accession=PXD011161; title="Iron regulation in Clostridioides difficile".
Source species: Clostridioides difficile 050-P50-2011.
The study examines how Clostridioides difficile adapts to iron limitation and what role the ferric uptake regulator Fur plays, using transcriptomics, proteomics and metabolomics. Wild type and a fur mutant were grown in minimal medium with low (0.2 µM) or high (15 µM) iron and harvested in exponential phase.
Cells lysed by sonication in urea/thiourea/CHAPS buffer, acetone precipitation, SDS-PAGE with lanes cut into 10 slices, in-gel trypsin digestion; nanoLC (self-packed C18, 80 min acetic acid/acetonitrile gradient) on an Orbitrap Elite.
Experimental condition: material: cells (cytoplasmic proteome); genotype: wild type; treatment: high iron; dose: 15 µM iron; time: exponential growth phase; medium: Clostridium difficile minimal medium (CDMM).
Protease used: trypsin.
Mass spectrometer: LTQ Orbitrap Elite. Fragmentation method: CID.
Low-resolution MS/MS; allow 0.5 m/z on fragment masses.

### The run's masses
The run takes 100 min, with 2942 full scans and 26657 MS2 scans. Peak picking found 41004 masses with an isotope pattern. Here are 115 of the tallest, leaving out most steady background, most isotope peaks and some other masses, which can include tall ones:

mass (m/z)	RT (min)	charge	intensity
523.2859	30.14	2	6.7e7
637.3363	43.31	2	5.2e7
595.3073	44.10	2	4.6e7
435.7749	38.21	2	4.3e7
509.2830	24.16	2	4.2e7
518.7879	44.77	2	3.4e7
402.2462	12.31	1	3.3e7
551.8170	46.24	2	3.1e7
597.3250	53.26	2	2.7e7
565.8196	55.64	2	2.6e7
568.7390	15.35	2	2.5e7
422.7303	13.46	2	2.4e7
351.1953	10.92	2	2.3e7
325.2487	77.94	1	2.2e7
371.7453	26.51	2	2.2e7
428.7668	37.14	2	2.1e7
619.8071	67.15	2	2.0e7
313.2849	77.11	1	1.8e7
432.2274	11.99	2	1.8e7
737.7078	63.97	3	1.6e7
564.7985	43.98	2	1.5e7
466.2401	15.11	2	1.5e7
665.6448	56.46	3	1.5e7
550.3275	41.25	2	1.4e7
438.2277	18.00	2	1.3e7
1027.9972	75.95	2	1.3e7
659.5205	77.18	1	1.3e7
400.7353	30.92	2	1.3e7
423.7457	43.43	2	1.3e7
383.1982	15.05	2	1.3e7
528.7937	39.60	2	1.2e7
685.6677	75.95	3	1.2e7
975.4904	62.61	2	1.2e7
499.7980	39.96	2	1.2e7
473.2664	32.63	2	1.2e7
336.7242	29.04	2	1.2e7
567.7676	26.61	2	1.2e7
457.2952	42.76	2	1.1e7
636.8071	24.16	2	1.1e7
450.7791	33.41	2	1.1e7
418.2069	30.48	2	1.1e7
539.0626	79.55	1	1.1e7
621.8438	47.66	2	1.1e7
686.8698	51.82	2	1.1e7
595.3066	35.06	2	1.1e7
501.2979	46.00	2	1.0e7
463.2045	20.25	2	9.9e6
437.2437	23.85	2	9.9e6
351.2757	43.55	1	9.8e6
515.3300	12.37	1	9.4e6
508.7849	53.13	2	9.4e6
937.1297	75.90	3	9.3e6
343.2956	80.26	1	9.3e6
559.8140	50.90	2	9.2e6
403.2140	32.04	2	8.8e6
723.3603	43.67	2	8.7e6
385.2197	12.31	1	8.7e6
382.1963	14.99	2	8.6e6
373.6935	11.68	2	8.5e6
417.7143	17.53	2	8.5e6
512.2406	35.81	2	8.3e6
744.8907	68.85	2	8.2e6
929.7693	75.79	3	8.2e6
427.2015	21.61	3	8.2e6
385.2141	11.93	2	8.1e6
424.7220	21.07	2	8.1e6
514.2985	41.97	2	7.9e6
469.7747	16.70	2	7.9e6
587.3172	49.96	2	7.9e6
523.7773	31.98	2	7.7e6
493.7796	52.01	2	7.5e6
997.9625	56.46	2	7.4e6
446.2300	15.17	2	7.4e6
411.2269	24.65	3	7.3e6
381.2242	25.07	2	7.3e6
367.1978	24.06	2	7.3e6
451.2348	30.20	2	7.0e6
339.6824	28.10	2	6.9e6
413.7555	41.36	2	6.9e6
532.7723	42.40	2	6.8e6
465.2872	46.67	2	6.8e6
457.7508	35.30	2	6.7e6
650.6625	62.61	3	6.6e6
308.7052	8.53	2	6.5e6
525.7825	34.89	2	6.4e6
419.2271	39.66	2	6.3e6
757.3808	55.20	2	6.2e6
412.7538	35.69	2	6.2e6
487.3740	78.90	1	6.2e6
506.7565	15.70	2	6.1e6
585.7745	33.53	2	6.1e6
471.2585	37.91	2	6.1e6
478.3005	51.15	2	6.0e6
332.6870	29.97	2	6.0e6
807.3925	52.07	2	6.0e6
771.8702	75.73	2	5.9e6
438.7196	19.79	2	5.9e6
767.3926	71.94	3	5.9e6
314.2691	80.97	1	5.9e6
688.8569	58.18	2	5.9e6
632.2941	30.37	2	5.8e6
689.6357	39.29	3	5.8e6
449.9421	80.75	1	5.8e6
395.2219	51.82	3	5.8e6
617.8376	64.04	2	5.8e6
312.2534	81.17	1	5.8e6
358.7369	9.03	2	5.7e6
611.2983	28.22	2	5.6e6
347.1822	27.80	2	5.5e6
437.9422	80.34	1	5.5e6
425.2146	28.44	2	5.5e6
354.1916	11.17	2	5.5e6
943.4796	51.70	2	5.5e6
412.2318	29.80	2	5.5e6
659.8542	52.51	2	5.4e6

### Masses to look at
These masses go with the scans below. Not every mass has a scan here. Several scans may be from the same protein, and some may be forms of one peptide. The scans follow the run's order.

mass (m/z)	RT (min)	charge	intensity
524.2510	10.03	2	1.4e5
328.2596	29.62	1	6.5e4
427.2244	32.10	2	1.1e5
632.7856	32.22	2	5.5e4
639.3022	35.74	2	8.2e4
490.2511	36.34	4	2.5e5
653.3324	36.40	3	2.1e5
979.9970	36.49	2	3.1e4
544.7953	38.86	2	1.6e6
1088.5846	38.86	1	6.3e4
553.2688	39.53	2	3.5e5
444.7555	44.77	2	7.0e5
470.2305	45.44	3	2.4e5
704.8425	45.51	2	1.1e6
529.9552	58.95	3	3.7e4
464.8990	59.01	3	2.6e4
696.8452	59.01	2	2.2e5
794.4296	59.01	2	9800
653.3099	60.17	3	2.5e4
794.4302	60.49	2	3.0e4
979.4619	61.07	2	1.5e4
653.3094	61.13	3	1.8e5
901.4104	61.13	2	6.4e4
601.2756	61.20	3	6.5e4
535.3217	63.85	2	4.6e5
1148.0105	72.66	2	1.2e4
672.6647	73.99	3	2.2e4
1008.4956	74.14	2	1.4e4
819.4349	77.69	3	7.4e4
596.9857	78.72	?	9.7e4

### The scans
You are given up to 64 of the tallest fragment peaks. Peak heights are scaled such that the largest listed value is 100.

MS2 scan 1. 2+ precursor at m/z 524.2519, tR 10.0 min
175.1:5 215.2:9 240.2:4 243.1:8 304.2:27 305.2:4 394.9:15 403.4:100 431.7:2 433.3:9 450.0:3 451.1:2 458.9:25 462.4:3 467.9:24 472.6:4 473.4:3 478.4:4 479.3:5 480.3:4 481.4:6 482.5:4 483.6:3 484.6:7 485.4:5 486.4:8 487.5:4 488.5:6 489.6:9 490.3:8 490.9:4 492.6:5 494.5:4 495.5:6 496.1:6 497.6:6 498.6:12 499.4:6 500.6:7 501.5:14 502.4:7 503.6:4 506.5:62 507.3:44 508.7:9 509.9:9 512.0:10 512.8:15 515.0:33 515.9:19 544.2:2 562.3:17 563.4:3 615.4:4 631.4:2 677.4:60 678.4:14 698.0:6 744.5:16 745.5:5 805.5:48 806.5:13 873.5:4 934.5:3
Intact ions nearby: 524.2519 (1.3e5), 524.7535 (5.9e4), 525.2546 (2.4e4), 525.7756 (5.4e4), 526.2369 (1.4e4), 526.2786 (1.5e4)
Ions assigned: y1 +R = 175.1; y2 +E = 304.2; y3 +E = 433.3; y4 +E = 562.3; y5 +D = 677.4; y6 +K = 805.5; y6++ = 403.4; y7 +E = 934.5; y7++ = 467.9; b2 +LE = 243.1; b4 +KD = 486.4; b5 +E = 615.4; b6 +E = 744.5; b7 +E = 873.5; y7-H2O++ = 458.9; a2 = 215.2; prec-H2O++ = 515.0; y4 isotope = 563.4; y5 isotope = 678.4; b6 isotope = 745.5; y6 isotope = 806.5
Matches:
#1 LEKDEEER	0.99

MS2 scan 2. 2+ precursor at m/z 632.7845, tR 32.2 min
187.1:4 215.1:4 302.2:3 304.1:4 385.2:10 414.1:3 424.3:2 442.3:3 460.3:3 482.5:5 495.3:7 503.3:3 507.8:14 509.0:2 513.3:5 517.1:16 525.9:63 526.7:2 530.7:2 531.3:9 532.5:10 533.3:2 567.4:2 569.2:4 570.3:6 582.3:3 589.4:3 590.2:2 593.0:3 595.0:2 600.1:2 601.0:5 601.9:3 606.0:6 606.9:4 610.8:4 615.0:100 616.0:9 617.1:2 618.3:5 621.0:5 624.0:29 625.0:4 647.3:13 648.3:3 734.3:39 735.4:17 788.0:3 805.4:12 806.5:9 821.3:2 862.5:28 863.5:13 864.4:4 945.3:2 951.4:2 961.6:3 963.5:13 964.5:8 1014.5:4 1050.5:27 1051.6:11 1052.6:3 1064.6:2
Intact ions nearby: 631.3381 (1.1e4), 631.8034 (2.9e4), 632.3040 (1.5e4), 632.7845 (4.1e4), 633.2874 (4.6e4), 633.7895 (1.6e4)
Ions assigned: y2 +ER = 304.1; y4 +DL = 532.5; y5 +N[Deamidated] = 647.3; y6 +S = 734.3; y7 +A = 805.4; y8 +G = 862.5; y9 +T = 963.5; y10 +S = 1050.5; y10++ = 525.9; b2 +DV = 215.1; b3 +S = 302.2; b5 +TG = 460.3; b6 +A = 531.3; b7 +S = 618.3; b10 +N[Deamidated]DL = 961.6; b4-H2O = 385.2; b5-H2O = 442.3; b6-H2O = 513.3; a2 = 187.1; a6 = 503.3; prec-H2O++ = 624.0; y5 isotope = 648.3; y6 isotope = 735.4; y8 isotope = 863.5; y9 isotope = 964.5; y10 isotope = 1051.6
Matches:
#1 DVSTGASN[Deamidated]DLER	0.90

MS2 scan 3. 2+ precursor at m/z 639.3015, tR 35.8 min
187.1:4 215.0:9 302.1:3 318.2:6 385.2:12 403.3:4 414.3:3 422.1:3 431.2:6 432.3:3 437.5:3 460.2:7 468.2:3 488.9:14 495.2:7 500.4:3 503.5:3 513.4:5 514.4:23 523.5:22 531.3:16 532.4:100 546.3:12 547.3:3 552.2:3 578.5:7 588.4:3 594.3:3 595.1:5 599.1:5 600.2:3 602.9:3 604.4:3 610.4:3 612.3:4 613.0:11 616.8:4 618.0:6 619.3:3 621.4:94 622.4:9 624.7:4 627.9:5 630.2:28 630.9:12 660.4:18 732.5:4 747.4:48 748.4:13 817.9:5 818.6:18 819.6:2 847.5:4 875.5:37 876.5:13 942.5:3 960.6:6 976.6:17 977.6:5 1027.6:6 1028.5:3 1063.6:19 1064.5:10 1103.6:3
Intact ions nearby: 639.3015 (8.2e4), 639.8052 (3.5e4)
Compared with scan 2, this peptide measures about 13.03 Da heavier. Recurring here: scan 2's b2, b3, b5 and b6. Shifted by that mass: that scan's y5 to 660.4, y6 to 747.4, y8 to 875.5, y9 to 976.6, y10 to 1063.6.
Ions assigned: y2 +E[Methyl]R = 318.2; y3 +L = 431.2; y4 +D = 546.3; y5 +N = 660.4; y6 +S = 747.4; y8 +GA = 875.5; y9 +T = 976.6; y9++ = 488.9; y10 +S = 1063.6; y10++ = 532.4; b2 +DV = 215.0; b3 +S = 302.1; b4 +T = 403.3; b5 +G = 460.2; b6 +A = 531.3; b8 +SN = 732.5; b9 +D = 847.5; b10 +L = 960.6; b11 +E[Methyl] = 1103.6; y3-NH3 = 414.3; y10-H2O++ = 523.5; b4-H2O = 385.2; b6-H2O = 513.4; b10-H2O = 942.5; a2 = 187.1; prec-H2O++ = 630.2; y4 isotope = 547.3; y6 isotope = 748.4; y8 isotope = 876.5; y9 isotope = 977.6; y10 isotope = 1064.5
Matches:
#1 DVSTGASNDLE[Methyl]R	0.90

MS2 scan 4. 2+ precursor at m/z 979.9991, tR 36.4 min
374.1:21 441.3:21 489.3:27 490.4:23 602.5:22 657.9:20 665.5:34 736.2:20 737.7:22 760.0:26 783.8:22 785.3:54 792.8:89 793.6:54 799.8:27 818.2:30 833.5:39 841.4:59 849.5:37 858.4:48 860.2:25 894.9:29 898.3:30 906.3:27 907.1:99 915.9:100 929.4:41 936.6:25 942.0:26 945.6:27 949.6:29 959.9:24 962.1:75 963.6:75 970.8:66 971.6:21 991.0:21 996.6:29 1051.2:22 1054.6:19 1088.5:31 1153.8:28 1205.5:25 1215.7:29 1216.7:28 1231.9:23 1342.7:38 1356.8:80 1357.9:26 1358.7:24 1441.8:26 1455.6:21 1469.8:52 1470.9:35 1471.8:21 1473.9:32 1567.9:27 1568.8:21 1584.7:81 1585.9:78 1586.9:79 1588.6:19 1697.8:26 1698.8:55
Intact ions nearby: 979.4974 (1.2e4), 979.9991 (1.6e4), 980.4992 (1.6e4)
Ions assigned: y3 +INK = 374.1; y4 +D = 489.3; y5 +I = 602.5; y8 +NNV = 929.4; y14++ = 858.4; b11 = 1356.8; b12 +I = 1469.8; b13 +D = 1584.7; b14 +I = 1697.8; y12-NH3 = 1455.6; b13-NH3 = 1567.9; a12 = 1441.8; b14++ or y14-H2O++ = 849.5; prec-H2O++ = 970.8; b11 isotope = 1357.9; b12 isotope = 1470.9; b13-NH3 isotope = 1568.8
Matches:
#1 LEKDEEERNNVIDINK via the M+1 peak	0.85

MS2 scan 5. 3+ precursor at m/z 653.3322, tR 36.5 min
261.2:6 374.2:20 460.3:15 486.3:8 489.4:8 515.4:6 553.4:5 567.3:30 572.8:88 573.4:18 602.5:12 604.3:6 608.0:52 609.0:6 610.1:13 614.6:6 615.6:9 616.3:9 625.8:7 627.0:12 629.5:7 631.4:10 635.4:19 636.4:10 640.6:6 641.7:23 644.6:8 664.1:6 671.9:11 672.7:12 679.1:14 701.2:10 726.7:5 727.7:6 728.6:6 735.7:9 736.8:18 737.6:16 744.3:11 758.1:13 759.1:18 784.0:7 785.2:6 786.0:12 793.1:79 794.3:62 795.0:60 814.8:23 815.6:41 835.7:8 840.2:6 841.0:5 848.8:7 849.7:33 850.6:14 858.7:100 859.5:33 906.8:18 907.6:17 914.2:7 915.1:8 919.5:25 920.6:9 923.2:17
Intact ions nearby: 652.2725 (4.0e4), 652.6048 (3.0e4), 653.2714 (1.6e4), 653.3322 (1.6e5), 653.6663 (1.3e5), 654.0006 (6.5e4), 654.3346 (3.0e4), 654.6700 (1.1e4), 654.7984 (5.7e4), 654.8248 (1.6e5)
Against scan 1, this peptide measures about 910.49 Da heavier. Shared peaks include scan 1's b4 and b6. Moved by the same mass, divided by the ion's charge: scan 1's y6++ to 858.7 (y14++ here), y7++ to 923.2 (y15++ here).
Ions assigned: y2 +NK = 261.2; y3 +I = 374.2; y4 +D = 489.4; y5 +I = 602.5; y6 +V = 701.2; y7 +N = 815.6; y10++ +ERN = 608.0; y11++ +E = 672.7; y12++ +E = 736.8; y14++ +KD = 858.7; y15++ +E = 923.2; b4 = 486.3; b6 +EE = 744.3; b8++ +ER = 515.4; b10++ +NN = 629.5; b11++ +V = 679.1; b12++ +I = 735.7; b13++ +D = 793.1; b14++ +I = 849.7; b15++ +N = 906.8; b13-H2O++ = 784.0
Matches:
#1 LEKDEEERNNVIDINK	0.99

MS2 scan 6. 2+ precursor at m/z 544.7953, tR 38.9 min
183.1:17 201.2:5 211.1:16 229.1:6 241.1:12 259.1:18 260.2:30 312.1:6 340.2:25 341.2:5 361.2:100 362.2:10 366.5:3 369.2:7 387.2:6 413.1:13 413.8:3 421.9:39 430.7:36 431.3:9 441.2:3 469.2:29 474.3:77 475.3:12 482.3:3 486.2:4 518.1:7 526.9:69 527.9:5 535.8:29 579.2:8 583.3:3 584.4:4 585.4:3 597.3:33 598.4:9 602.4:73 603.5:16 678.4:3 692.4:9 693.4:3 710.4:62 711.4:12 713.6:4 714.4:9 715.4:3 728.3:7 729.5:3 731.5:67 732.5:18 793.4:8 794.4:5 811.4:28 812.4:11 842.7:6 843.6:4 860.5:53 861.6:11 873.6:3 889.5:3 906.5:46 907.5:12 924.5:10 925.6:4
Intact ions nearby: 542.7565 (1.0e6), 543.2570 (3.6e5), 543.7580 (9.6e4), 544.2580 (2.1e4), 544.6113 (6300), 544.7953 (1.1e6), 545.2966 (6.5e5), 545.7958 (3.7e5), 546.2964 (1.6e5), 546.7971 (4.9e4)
Ions assigned: y2 +IK = 260.2; y3 +T = 361.2; y4 +L = 474.3; y5 +Q = 602.4; y6 +E = 731.5; y7 +E = 860.5; y7++ = 430.7; b2 +EV = 229.1; b6 = 728.3; y5-H2O = 584.4; y6-NH3 = 714.4; b2-H2O = 211.1; b3-H2O = 340.2; b4-H2O = 469.2; b5-H2O = 597.3; b6-H2O = 710.4; b7-H2O = 811.4; b8-H2O = 924.5; a2 = 201.2; prec-H2O++ = 535.8; y3 isotope = 362.2; y4 isotope = 475.3; b5-H2O isotope = 598.4; y5 isotope = 603.5; y6-NH3 isotope = 715.4; y6 isotope = 732.5; y7 isotope = 861.6
Matches:
#1 EVEEQLTIK	0.99

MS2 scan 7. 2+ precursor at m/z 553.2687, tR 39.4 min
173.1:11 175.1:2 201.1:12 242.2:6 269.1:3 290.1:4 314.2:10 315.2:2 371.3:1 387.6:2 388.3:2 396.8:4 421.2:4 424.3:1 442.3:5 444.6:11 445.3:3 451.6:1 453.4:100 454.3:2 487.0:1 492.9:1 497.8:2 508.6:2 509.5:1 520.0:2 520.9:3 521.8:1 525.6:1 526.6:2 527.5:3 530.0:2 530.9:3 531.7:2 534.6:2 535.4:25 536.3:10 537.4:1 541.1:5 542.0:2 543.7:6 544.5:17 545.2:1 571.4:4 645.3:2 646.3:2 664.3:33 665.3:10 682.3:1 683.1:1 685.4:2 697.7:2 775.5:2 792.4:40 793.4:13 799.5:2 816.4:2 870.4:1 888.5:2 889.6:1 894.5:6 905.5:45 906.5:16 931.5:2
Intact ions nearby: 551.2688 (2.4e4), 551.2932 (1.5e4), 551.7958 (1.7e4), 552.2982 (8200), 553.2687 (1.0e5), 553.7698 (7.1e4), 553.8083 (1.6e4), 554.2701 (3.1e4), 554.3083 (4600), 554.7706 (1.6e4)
Ions assigned: y2 +DR = 290.1; y3 +M = 421.2; y4 +N = 535.4; y5 +E = 664.3; y6 +Q = 792.4; y6++ = 396.8; y7 +L = 905.5; y7++ = 453.4; b2 +SI = 201.1; b3 +L = 314.2; b4 +Q = 442.3; b5 +E = 571.4; b6 +N = 685.4; b8 +MD = 931.5; y5-H2O = 646.3; a2 = 173.1; prec-H2O++ = 544.5; y4 isotope = 536.3; y5 isotope = 665.3; y6 isotope = 793.4; y7 isotope = 906.5
Matches:
#1 SILQENMDR	0.99

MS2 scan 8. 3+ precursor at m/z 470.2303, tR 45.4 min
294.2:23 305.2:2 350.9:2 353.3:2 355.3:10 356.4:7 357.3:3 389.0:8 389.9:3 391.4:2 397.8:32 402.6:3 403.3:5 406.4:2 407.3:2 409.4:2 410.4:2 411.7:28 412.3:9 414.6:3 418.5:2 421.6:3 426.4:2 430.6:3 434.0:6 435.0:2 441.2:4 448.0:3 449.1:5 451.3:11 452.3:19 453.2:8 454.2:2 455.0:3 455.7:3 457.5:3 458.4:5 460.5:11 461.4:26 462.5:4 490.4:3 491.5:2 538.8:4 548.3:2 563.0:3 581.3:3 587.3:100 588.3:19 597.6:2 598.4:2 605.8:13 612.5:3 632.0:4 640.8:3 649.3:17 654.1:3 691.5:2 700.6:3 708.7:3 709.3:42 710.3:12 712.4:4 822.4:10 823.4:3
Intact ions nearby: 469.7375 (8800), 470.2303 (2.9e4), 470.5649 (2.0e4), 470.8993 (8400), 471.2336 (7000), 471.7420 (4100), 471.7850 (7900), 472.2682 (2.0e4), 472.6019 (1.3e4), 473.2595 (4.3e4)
Ions assigned: y4 = 490.4; y5 +P = 587.3; y5++ = 294.2; b6 = 581.3; b7 +Q = 709.3; b7++ = 355.3; b8 +L = 822.4; b8++ = 411.7; b9++ +P = 460.5; b9-H2O++ = 451.3; y5 isotope = 588.3; b7 isotope = 710.3; b8 isotope = 823.4
Matches:
#1 AGGFTM[Oxidation]QLPVEDK	0.99

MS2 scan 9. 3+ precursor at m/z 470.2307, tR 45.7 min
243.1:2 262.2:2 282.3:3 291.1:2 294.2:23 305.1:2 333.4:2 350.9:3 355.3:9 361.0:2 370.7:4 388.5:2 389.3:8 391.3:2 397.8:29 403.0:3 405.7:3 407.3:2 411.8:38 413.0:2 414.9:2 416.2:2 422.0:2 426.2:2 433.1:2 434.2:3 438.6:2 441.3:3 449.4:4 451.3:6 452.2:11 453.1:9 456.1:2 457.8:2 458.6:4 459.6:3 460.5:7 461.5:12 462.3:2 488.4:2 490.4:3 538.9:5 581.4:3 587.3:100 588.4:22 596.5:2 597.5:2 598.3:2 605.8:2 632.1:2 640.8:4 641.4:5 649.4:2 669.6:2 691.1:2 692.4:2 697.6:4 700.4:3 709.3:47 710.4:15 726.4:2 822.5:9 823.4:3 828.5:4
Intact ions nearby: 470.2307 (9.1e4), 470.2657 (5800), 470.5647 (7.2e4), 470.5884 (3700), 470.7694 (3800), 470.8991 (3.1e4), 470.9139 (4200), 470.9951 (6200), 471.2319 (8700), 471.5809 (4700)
The same precursor as scan 8 and at about the same time. The peaks in common include that scan's b6, b7, b7++, b8, b8++, y5 and y5++.
Ions assigned: y2 +DK = 262.2; y5 +PVE = 587.3; y5++ = 294.2; y6 +L = 700.4; y6++ = 350.9; y7 +Q = 828.5; y7++ = 414.9; y8++ +M[Oxidation] = 488.4; y9++ +T = 538.9; y12++ +GGF = 669.6; b5 = 434.2; b6 +M[Oxidation] = 581.4; b6++ = 291.1; b7 +Q = 709.3; b7++ = 355.3; b8 +L = 822.5; b8++ = 411.8; y5 isotope = 588.4; b7 isotope = 710.4; b8 isotope = 823.4
Matches:
#1 AGGFTM[Oxidation]QLPVEDK	0.99

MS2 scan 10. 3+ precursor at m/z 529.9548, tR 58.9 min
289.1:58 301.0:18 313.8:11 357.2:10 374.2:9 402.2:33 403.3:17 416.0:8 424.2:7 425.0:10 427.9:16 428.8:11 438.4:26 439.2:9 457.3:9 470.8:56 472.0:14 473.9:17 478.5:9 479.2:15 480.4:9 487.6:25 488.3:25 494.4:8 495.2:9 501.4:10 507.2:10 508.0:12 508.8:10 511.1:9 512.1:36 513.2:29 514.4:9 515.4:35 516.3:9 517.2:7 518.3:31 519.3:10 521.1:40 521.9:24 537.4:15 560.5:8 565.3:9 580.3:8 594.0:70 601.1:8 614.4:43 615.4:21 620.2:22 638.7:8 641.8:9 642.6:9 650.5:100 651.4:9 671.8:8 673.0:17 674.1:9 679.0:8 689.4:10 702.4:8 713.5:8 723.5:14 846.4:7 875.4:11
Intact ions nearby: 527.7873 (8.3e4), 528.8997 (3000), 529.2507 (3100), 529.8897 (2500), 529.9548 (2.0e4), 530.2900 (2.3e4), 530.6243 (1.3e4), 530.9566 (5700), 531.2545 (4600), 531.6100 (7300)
Ions assigned: y3 +GGR = 289.1; y4 +L = 402.2; y5 +L = 515.4; y6 +V = 614.4; y7 +V = 713.5; y7++ = 357.2; y9++ +NI = 470.8; y12++ +M[Oxidation]KE = 673.0; b7 = 875.4; b7++ = 438.4; b9++ +VV = 537.4; b10++ +L = 594.0; b11++ +L = 650.5; b12++ +G = 679.0; y5 isotope = 516.3; y6 isotope = 615.4
Matches:
#1 NEM[Oxidation]KENIVVLLGGR	0.99

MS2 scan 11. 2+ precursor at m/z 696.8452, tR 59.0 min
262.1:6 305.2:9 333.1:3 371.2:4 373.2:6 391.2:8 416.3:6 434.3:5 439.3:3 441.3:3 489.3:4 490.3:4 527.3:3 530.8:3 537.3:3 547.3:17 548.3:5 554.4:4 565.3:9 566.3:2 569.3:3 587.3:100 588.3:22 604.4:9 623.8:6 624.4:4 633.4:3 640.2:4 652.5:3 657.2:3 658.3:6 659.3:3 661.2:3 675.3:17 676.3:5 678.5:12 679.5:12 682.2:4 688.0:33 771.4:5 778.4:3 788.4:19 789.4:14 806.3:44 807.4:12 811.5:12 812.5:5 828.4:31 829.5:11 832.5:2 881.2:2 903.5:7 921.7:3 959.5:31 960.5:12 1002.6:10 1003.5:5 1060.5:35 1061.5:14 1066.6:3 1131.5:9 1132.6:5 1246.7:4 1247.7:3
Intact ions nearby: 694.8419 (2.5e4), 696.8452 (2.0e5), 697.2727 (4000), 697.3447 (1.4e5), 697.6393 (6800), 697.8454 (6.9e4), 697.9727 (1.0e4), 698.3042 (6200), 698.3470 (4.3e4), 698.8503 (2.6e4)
Compared with scan 8, the neutral mass is about 15.99 Da lighter. Recurring here: scan 8's y4 and y5. Shifted by that mass: that scan's b6 to 565.3, b8 to 806.3.
Ions assigned: y2 +DK = 262.1; y3 +E = 391.2; y4 +V = 490.3; y5 +P = 587.3; y7 +QL = 828.4; y8 +M = 959.5; y9 +T = 1060.5; y9++ = 530.8; y10++ +F = 604.4; b4 = 333.1; b5 +T = 434.3; b6 +M = 565.3; b8 +QL = 806.3; b9 +P = 903.5; b10 +V = 1002.6; b11 +E = 1131.5; y3-H2O = 373.2; y5-H2O = 569.3; y7-NH3 = 811.5; b5-H2O = 416.3; b6-H2O = 547.3; b7-H2O = 675.3; b8-H2O = 788.4; a4 = 305.2; a6 = 537.3; a8 = 778.4; prec-H2O++ = 688.0; b6-H2O isotope = 548.3; b6 isotope = 566.3; y5 isotope = 588.3; b8 isotope = 807.4; y7-NH3 isotope = 812.5; y7 isotope = 829.5; y8 isotope = 960.5; b10 isotope = 1003.5; y9 isotope = 1061.5; b11 isotope = 1132.6
Matches:
#1 AGGFTMQLPVEDK	0.99

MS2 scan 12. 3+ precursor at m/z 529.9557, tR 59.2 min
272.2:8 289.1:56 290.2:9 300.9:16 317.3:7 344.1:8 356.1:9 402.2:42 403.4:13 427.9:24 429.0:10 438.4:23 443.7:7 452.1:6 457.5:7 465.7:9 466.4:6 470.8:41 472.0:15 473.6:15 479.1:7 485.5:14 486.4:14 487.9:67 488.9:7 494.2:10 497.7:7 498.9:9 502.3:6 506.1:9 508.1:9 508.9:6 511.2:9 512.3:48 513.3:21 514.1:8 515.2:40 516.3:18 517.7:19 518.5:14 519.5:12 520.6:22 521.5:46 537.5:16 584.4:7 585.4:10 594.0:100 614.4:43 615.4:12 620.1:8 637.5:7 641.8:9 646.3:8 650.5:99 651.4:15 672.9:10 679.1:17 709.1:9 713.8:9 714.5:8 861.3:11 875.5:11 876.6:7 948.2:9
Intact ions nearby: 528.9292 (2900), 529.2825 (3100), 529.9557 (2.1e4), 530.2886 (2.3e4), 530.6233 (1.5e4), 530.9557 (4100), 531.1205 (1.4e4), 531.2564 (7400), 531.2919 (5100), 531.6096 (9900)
The same precursor as scan 10 and at about the same time. Recurring here: that scan's b11++, b12++, y3, y4, y5, y6, y9++ and y12++.
Ions assigned: y3 +GGR = 289.1; y4 +L = 402.2; y5 +L = 515.2; y6 +V = 614.4; y9++ +NIV = 470.8; y12++ +M[Oxidation]KE = 672.9; b7 = 875.5; b7++ = 438.4; b8++ +V = 487.9; b9++ +V = 537.5; b10++ +L = 594.0; b11++ +L = 650.5; b12++ +G = 679.1; y3-NH3 = 272.2; b4-NH3 = 502.3; y4 isotope = 403.4; y5 isotope = 516.3; y6 isotope = 615.4; b7 isotope = 876.6
Matches:
#1 NEM[Oxidation]KENIVVLLGGR	0.99

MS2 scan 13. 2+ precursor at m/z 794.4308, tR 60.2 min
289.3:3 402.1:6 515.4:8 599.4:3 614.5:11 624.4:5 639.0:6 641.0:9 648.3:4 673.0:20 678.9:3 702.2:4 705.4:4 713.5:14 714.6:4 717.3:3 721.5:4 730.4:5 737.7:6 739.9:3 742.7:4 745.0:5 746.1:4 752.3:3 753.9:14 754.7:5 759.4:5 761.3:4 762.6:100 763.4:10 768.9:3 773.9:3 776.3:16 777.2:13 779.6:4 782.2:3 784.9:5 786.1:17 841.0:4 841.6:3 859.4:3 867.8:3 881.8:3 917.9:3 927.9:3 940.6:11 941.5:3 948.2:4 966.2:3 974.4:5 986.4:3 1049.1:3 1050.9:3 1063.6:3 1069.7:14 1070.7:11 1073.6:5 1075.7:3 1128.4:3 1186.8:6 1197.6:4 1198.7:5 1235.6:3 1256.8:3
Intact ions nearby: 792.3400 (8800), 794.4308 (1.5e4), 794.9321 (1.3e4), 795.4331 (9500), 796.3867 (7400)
The same neutral mass as scan 12, in a different charge state. Recurring here: scan 12's y3, y5, y6 and y12++.
Ions assigned: y3 +GGR = 289.3; y5 +LL = 515.4; y6 +V = 614.5; y7 +V = 713.5; y9 +NI = 940.6; y10 +E = 1069.7; y11++ +K = 599.4; y12++ +M[Oxidation] = 673.0; b5 = 648.3; b6 +N = 762.6; b8 +IV = 974.4; b9 +V = 1073.6; y7 isotope = 714.6; b6 isotope = 763.4; y9 isotope = 941.5; y10 isotope = 1070.7
Matches:
#1 NEM[Oxidation]KENIVVLLGGR	0.99

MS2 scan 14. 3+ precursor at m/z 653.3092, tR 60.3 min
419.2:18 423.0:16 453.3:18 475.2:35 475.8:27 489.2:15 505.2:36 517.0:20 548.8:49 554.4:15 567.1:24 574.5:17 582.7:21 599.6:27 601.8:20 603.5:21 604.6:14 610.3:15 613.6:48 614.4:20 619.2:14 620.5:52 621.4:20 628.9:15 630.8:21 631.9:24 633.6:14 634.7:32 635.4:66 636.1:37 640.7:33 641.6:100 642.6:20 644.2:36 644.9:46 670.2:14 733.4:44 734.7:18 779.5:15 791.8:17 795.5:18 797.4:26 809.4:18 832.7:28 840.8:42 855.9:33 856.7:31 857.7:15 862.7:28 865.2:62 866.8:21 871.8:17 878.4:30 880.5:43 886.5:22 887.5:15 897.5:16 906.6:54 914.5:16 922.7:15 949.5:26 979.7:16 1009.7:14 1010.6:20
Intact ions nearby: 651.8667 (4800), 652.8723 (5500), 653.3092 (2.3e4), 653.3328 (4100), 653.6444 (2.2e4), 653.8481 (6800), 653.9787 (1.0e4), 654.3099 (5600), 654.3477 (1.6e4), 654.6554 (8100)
Ions assigned: y4 = 505.2; y6 +ID = 733.4; b7 = 878.4; b8 +A = 949.5; b8++ = 475.2; b9++ +F = 548.8; b10++ +E = 613.6; b14++ = 855.9; b15++ +T = 906.6
Matches:
#1 RNYSEEVAFEIDQETK	0.99

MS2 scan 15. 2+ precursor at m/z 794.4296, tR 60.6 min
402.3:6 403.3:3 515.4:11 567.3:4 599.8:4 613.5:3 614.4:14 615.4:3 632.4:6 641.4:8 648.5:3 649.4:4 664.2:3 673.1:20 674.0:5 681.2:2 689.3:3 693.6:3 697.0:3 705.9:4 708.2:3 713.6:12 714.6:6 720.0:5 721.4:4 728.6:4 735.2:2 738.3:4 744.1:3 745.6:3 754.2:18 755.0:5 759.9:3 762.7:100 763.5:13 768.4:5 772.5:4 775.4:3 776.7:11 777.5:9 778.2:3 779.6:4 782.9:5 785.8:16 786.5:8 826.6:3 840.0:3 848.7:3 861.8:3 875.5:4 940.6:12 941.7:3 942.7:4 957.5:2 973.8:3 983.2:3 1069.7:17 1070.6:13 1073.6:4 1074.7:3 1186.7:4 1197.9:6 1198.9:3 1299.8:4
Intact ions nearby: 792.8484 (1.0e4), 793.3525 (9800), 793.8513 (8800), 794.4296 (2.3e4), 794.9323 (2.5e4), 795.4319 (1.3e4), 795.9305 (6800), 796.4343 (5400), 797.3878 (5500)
Same neutral mass as scan 12, in a different charge state. The peaks in common include scan 12's b7, y4, y5, y6 and y12++.
Ions assigned: y4 = 402.3; y5 +L = 515.4; y6 +V = 614.4; y7 +V = 713.6; y8 +I = 826.6; y9 +N = 940.6; y10 +E = 1069.7; y11 +K = 1197.9; y12++ +M[Oxidation] = 673.1; b7 = 875.5; b9 +VV = 1073.6; b10 +L = 1186.7; b11 +L = 1299.8; b8-NH3 = 957.5; prec-H2O++ = 785.8; y6 isotope = 615.4; y7 isotope = 714.6; y9 isotope = 941.7; y10 isotope = 1070.6; b9 isotope = 1074.7; y11 isotope = 1198.9
Matches:
#1 NEM[Oxidation]KENIVVLLGGR	0.99

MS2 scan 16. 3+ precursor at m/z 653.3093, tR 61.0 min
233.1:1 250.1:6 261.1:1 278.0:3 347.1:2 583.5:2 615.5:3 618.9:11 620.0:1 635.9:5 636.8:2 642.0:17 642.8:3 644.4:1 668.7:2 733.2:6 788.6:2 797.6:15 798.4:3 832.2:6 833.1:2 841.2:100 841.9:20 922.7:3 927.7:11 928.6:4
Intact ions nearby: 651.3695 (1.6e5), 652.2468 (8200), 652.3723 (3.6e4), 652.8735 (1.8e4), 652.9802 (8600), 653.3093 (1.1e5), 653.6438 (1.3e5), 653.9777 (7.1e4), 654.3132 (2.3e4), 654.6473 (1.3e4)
Ions assigned: y10++ = 618.9; y11++ +V = 668.7; y12++ +E = 733.2; y13++ +E = 797.6; y14++ +S = 841.2; y15++ +Y = 922.7; y15+++ = 615.5; b2 +NY = 278.0; a2 = 250.1
Matches:
#1 NYSEEVAFEIDQETKR	0.90

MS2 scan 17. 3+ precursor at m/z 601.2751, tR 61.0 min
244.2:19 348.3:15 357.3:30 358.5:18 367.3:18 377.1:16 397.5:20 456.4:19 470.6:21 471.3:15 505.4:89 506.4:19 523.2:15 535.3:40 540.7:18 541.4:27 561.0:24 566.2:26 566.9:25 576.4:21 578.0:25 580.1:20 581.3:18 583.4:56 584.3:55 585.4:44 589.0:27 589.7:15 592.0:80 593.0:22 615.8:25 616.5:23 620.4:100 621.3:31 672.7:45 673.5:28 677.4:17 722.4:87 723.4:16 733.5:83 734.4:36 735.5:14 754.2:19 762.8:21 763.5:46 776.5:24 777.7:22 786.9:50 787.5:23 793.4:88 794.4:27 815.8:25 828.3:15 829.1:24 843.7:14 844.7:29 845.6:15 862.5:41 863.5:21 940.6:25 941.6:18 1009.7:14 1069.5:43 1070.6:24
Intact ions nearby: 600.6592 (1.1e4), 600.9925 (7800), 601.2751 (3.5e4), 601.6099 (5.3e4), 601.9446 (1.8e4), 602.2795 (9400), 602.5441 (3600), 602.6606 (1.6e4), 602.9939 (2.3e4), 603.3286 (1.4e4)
Against scan 14, the neutral mass is about 156.10 Da lighter. The peaks in common include scan 14's y6. Shifted by that mass, divided by the ion's charge: scan 14's b7 to 722.4 (b6 here), b8 to 793.4 (b7 here), b8++ to 397.5 (b7++ here), b10++ to 535.3 (b9++ here), b15++ to 828.3 (b14++ here).
Ions assigned: y3 +ETK = 377.1; y5 +DQ = 620.4; y6 +I = 733.5; y6++ = 367.3; y7 +E = 862.5; y8 +F = 1009.7; y14++ = 844.7; b6 = 722.4; b7 +A = 793.4; b7++ = 397.5; b8 +F = 940.6; b9 +E = 1069.5; b9++ = 535.3; b10++ +I = 592.0; b14++ = 828.3; y8++ or y4 = 505.4; y5 isotope = 621.3; b6 isotope = 723.4; y6 isotope = 734.4; b7 isotope = 794.4; y7 isotope = 863.5; b8 isotope = 941.6; b9 isotope = 1070.6
Matches:
#1 NYSEEVAFEIDQETK	0.99

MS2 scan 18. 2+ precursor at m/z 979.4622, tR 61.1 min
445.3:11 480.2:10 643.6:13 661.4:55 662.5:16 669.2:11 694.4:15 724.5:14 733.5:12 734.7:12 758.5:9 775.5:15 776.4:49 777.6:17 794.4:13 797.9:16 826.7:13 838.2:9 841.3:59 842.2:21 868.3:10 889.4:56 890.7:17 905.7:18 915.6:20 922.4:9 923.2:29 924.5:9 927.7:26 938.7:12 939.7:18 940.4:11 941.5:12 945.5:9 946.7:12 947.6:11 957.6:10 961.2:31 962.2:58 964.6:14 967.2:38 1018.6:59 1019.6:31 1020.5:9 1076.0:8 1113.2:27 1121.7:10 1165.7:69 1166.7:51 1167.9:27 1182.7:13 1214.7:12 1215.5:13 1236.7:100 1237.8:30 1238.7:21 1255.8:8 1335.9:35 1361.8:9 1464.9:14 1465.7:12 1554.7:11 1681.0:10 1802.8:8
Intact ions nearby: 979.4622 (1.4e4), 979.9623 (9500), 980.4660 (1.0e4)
Relative to scan 17, the neutral mass is about 156.11 Da heavier. Moved by the same mass: that scan's y6 to 889.4 (y7 here), y7 to 1018.6 (y8 here), y8 to 1165.7 (y9 here).
Ions assigned: y5 = 661.4; y7 +ID = 889.4; y8 +E = 1018.6; y9 +F = 1165.7; y10 +A = 1236.7; y11 +V = 1335.9; y12 +E = 1464.9; y14 +SE = 1681.0; y14++ = 841.3; b10 = 1182.7; b13 +DQE = 1554.7; y6-H2O = 758.5; b7-H2O = 775.5; a6 = 694.4; y6 or b7-NH3 = 776.4; y5 isotope = 662.5; y8 isotope = 1019.6; y9 isotope = 1166.7; y10 isotope = 1237.8; y12 isotope = 1465.7
Matches:
#1 NYSEEVAFEIDQETKR	0.99

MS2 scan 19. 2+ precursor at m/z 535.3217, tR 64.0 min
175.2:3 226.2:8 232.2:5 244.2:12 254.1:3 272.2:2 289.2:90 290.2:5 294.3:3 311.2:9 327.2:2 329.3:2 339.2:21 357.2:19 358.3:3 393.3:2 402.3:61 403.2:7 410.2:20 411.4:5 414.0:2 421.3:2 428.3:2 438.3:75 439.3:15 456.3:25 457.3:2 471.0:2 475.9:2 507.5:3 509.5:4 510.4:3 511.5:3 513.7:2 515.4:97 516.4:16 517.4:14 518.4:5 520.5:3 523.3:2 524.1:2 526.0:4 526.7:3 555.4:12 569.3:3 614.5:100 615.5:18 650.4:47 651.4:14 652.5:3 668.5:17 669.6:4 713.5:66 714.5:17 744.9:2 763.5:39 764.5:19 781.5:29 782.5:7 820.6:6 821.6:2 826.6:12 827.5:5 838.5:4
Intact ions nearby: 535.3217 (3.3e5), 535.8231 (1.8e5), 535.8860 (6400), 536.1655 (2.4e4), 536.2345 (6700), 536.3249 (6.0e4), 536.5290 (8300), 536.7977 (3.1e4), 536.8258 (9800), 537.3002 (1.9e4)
Relative to scan 10, the neutral mass is about 518.21 Da lighter. The peaks in common include that scan's y3, y4, y5, y6 and y7. Moved by the same mass: scan 10's b7 to 357.2 (b3 here).
Ions assigned: y1 +R = 175.2; y2 +G = 232.2; y3 +G = 289.2; y4 +L = 402.3; y5 +L = 515.4; y6 +V = 614.5; y7 +V = 713.5; y8 +I = 826.6; b2 +EN = 244.2; b3 +I = 357.2; b4 +V = 456.3; b5 +V = 555.4; b6 +L = 668.5; b7 +L = 781.5; b8 +G = 838.5; y3-NH3 = 272.2; b2-H2O = 226.2; b3-H2O = 339.2; b4-H2O = 438.3; b6-H2O = 650.4; b7-H2O = 763.5; b8-H2O = 820.6; a3 = 329.3; a4 = 428.3; b3 isotope = 358.3; y4 isotope = 403.2; b4 isotope = 457.3; y5 isotope = 516.4; y6 isotope = 615.5; b6 isotope = 669.6; y7 isotope = 714.5; b7 isotope = 782.5; y8 isotope = 827.5
Matches:
#1 ENIVVLLGGR	0.99

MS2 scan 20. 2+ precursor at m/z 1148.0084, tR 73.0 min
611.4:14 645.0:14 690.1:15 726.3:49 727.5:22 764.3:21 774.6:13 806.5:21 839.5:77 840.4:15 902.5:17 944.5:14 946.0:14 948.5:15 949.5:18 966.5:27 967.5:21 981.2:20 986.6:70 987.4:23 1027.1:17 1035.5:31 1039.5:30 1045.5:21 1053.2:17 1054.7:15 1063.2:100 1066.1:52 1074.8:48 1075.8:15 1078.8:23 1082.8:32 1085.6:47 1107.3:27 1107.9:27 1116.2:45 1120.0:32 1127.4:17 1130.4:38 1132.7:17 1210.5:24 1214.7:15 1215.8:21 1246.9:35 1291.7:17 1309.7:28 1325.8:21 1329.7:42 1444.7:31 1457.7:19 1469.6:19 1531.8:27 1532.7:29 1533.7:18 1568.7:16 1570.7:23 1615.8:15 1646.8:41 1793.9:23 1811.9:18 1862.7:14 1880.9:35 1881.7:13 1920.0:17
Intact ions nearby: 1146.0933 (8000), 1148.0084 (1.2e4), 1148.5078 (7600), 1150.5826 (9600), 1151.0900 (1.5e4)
Ions assigned: y7 = 726.3; y8 +L = 839.5; y9 +F = 986.6; y10 +V = 1085.6; y11 +E = 1214.7; y12 +D = 1329.7; y13 +D = 1444.7; y14 +S = 1531.8; y15 +D = 1646.8; y16 +F = 1793.9; y17 +S = 1880.9; y19++ +PM[Oxidation] = 1063.2; b7 = 764.3; b9 +SD = 966.5; b11 +DE = 1210.5; b12 +V = 1309.7; b9-H2O = 948.5; b9-NH3 = 949.5; b12-H2O = 1291.7; y7 isotope = 727.5; y8 isotope = 840.4; b9 isotope = 967.5; y14 isotope = 1532.7; y17 isotope = 1881.7
Matches:
#1 LGPM[Oxidation]SFDSDDEVFLGNSFSSK	0.99

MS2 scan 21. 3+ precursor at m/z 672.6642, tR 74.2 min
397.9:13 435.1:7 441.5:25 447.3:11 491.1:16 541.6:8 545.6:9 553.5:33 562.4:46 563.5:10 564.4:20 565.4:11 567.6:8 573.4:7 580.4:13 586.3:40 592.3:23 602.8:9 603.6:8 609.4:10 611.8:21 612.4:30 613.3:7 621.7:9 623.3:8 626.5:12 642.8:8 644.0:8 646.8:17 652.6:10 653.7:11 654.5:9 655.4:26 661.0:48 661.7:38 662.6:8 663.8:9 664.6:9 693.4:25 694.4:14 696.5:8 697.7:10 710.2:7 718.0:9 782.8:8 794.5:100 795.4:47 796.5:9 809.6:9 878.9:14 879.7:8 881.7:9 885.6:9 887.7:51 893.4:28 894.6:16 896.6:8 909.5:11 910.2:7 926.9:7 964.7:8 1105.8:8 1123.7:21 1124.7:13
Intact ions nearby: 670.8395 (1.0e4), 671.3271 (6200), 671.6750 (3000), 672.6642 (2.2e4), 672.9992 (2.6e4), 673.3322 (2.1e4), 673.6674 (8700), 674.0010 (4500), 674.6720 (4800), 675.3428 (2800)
Ions assigned: y5 = 564.4; y6 +E = 693.4; y7 +T = 794.5; y7++ = 397.9; y8 +V = 893.4; y8++ = 447.3; y9 +A = 964.7; y12++ +IEN = 661.0; y16++ = 887.7; b6 = 696.5; b7 +I = 809.6; b10 +ENA = 1123.7; b10++ = 562.4; b10-H2O = 1105.8; b10-H2O++ = 553.5; y6 isotope = 694.4; y7 isotope = 795.4; y8 isotope = 894.6; b10 isotope = 1124.7
Matches:
#1 ELPLNEIENAVTEENSSK	0.99

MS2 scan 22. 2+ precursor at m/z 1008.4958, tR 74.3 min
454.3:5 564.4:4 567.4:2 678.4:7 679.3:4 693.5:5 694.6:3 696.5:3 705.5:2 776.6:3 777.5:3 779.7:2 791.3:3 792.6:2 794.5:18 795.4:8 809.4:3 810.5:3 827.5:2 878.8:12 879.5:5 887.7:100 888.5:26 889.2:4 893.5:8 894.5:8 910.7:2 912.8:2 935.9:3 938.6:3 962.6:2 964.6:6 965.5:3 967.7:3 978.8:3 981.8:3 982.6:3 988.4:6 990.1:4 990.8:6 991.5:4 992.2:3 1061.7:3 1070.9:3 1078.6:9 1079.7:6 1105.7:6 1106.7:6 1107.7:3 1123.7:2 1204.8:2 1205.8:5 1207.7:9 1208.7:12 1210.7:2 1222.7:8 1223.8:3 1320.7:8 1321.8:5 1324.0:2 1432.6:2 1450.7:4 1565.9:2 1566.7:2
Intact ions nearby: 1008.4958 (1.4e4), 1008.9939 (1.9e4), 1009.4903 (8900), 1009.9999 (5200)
Same neutral mass as scan 21, in a different charge state and at about the same time. Shared peaks include scan 21's b7, b10, y5, y6, y7, y8, y9 and y16++.
Ions assigned: y5 = 564.4; y6 +E = 693.5; y7 +T = 794.5; y8 +V = 893.5; y9 +A = 964.6; y10 +N = 1078.6; y11 +E = 1207.7; y12 +I = 1320.7; y16++ = 887.7; b5 = 567.4; b6 +E = 696.5; b7 +I = 809.4; b8 +E = 938.6; b10 +NA = 1123.7; b11 +V = 1222.7; y10-NH3 = 1061.7; y16-H2O++ = 878.8; b6-H2O = 678.4; b7-NH3 = 792.6; b10-H2O = 1105.7; b10-NH3 = 1106.7; b11-NH3 = 1205.8; b6-H2O isotope = 679.3; y7 isotope = 795.4; y9 isotope = 965.5; y10 isotope = 1079.7; b10-NH3 isotope = 1107.7; b11 isotope = 1223.8; y12 isotope = 1321.8
Matches:
#1 ELPLNEIENAVTEENSSK	0.99

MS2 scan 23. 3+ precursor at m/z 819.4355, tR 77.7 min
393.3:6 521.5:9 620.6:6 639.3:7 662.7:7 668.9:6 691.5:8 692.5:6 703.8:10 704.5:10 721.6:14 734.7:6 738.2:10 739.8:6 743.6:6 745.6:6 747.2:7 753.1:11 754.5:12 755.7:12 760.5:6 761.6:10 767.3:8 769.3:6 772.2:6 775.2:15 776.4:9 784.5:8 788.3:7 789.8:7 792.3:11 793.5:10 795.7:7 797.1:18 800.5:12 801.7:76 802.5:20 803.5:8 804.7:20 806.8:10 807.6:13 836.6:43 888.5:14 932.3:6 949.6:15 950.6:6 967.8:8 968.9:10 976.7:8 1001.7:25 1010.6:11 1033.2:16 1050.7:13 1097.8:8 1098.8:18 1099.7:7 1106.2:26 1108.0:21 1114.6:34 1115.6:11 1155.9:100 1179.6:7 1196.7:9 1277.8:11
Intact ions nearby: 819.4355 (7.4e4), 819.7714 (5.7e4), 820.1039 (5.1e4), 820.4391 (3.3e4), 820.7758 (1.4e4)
Ions assigned: y3 +FVK = 393.3; y4 +Q = 521.5; y6 +AE = 721.6; y7 +D = 836.6; y8 +L = 949.6; y9 +T = 1050.7; y10 +E = 1179.6; y17++ = 976.7; y19++ +YV = 1108.0; b8 = 888.5; b9 +L = 1001.7; b10 +I = 1114.6; b11 +Y = 1277.8; b13++ +ET = 754.5; b17++ = 968.9; b19++ +QF = 1106.2; b20++ +V = 1155.9; y16-H2O++ = 932.3; y19-H2O++ = 1098.8; b13-H2O++ = 745.6; y8 isotope = 950.6; b10 isotope = 1115.6
Matches:
#1 LEYVAQALLIYETLDAEQFVK	0.99

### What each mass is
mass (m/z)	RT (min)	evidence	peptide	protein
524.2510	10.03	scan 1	LEKDEEER	ATP-dependent zinc metalloprotease FtsH (A0A160X5H7)
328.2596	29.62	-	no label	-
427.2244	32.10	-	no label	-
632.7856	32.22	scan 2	DVSTGASN[Deamidated]DLER	ATP-dependent zinc metalloprotease FtsH (A0A160X5H7)
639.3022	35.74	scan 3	DVSTGASNDLE[Methyl]R	ATP-dependent zinc metalloprotease FtsH (A0A160X5H7)
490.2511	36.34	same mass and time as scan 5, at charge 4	LEKDEEERNNVIDINK	ATP-dependent zinc metalloprotease FtsH (A0A160X5H7)
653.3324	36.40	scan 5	LEKDEEERNNVIDINK	ATP-dependent zinc metalloprotease FtsH (A0A160X5H7)
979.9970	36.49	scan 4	LEKDEEERNNVIDINK via the M+1 peak	ATP-dependent zinc metalloprotease FtsH (A0A160X5H7)
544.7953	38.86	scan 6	EVEEQLTIK	ATP-dependent zinc metalloprotease FtsH (A0A160X5H7)
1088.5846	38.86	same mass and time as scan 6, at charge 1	EVEEQLTIK	ATP-dependent zinc metalloprotease FtsH (A0A160X5H7)
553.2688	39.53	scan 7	SILQENMDR	ATP-dependent zinc metalloprotease FtsH (A0A160X5H7)
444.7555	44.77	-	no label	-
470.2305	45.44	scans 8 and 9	AGGFTM[Oxidation]QLPVEDK	ATP-dependent zinc metalloprotease FtsH (A0A160X5H7)
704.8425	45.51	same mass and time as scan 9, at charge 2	AGGFTM[Oxidation]QLPVEDK	ATP-dependent zinc metalloprotease FtsH (A0A160X5H7)
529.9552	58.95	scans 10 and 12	NEM[Oxidation]KENIVVLLGGR	ATP-dependent zinc metalloprotease FtsH (A0A160X5H7)
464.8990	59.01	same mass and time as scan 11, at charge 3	AGGFTMQLPVEDK	ATP-dependent zinc metalloprotease FtsH (A0A160X5H7)
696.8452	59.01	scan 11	AGGFTMQLPVEDK	ATP-dependent zinc metalloprotease FtsH (A0A160X5H7)
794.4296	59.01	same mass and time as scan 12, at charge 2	NEM[Oxidation]KENIVVLLGGR	ATP-dependent zinc metalloprotease FtsH (A0A160X5H7)
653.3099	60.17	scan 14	RNYSEEVAFEIDQETK	ATP-dependent zinc metalloprotease FtsH (A0A160X5H7)
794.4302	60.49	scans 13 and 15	NEM[Oxidation]KENIVVLLGGR	ATP-dependent zinc metalloprotease FtsH (A0A160X5H7)
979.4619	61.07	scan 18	NYSEEVAFEIDQETKR	ATP-dependent zinc metalloprotease FtsH (A0A160X5H7)
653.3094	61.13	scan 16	NYSEEVAFEIDQETKR	ATP-dependent zinc metalloprotease FtsH (A0A160X5H7)
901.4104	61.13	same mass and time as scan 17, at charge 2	NYSEEVAFEIDQETK	ATP-dependent zinc metalloprotease FtsH (A0A160X5H7)
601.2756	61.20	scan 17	NYSEEVAFEIDQETK	ATP-dependent zinc metalloprotease FtsH (A0A160X5H7)
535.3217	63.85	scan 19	ENIVVLLGGR	ATP-dependent zinc metalloprotease FtsH (A0A160X5H7)
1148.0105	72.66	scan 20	LGPM[Oxidation]SFDSDDEVFLGNSFSSK	ATP-dependent zinc metalloprotease FtsH (A0A160X5H7)
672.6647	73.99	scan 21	ELPLNEIENAVTEENSSK	ATP-dependent zinc metalloprotease FtsH (A0A160X5H7)
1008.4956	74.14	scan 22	ELPLNEIENAVTEENSSK	ATP-dependent zinc metalloprotease FtsH (A0A160X5H7)
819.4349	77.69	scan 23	LEYVAQALLIYETLDAEQFVK	ATP-dependent zinc metalloprotease FtsH (A0A160X5H7)
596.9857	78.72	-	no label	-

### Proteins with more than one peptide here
- Scans 1, 2, 3, 4, 5, 6, 7, 8, 9, 10, 11, 12, 13, 14, 15, 16, 17, 18, 19, 20, 21, 22 and 23: 14 peptides of ATP-dependent zinc metalloprotease FtsH (ftsH_3, A0A160X5H7). These scans cover residues 453-465, 471-484, 493-504, 522-559, 570-599 and 604-646 of its 656 residues.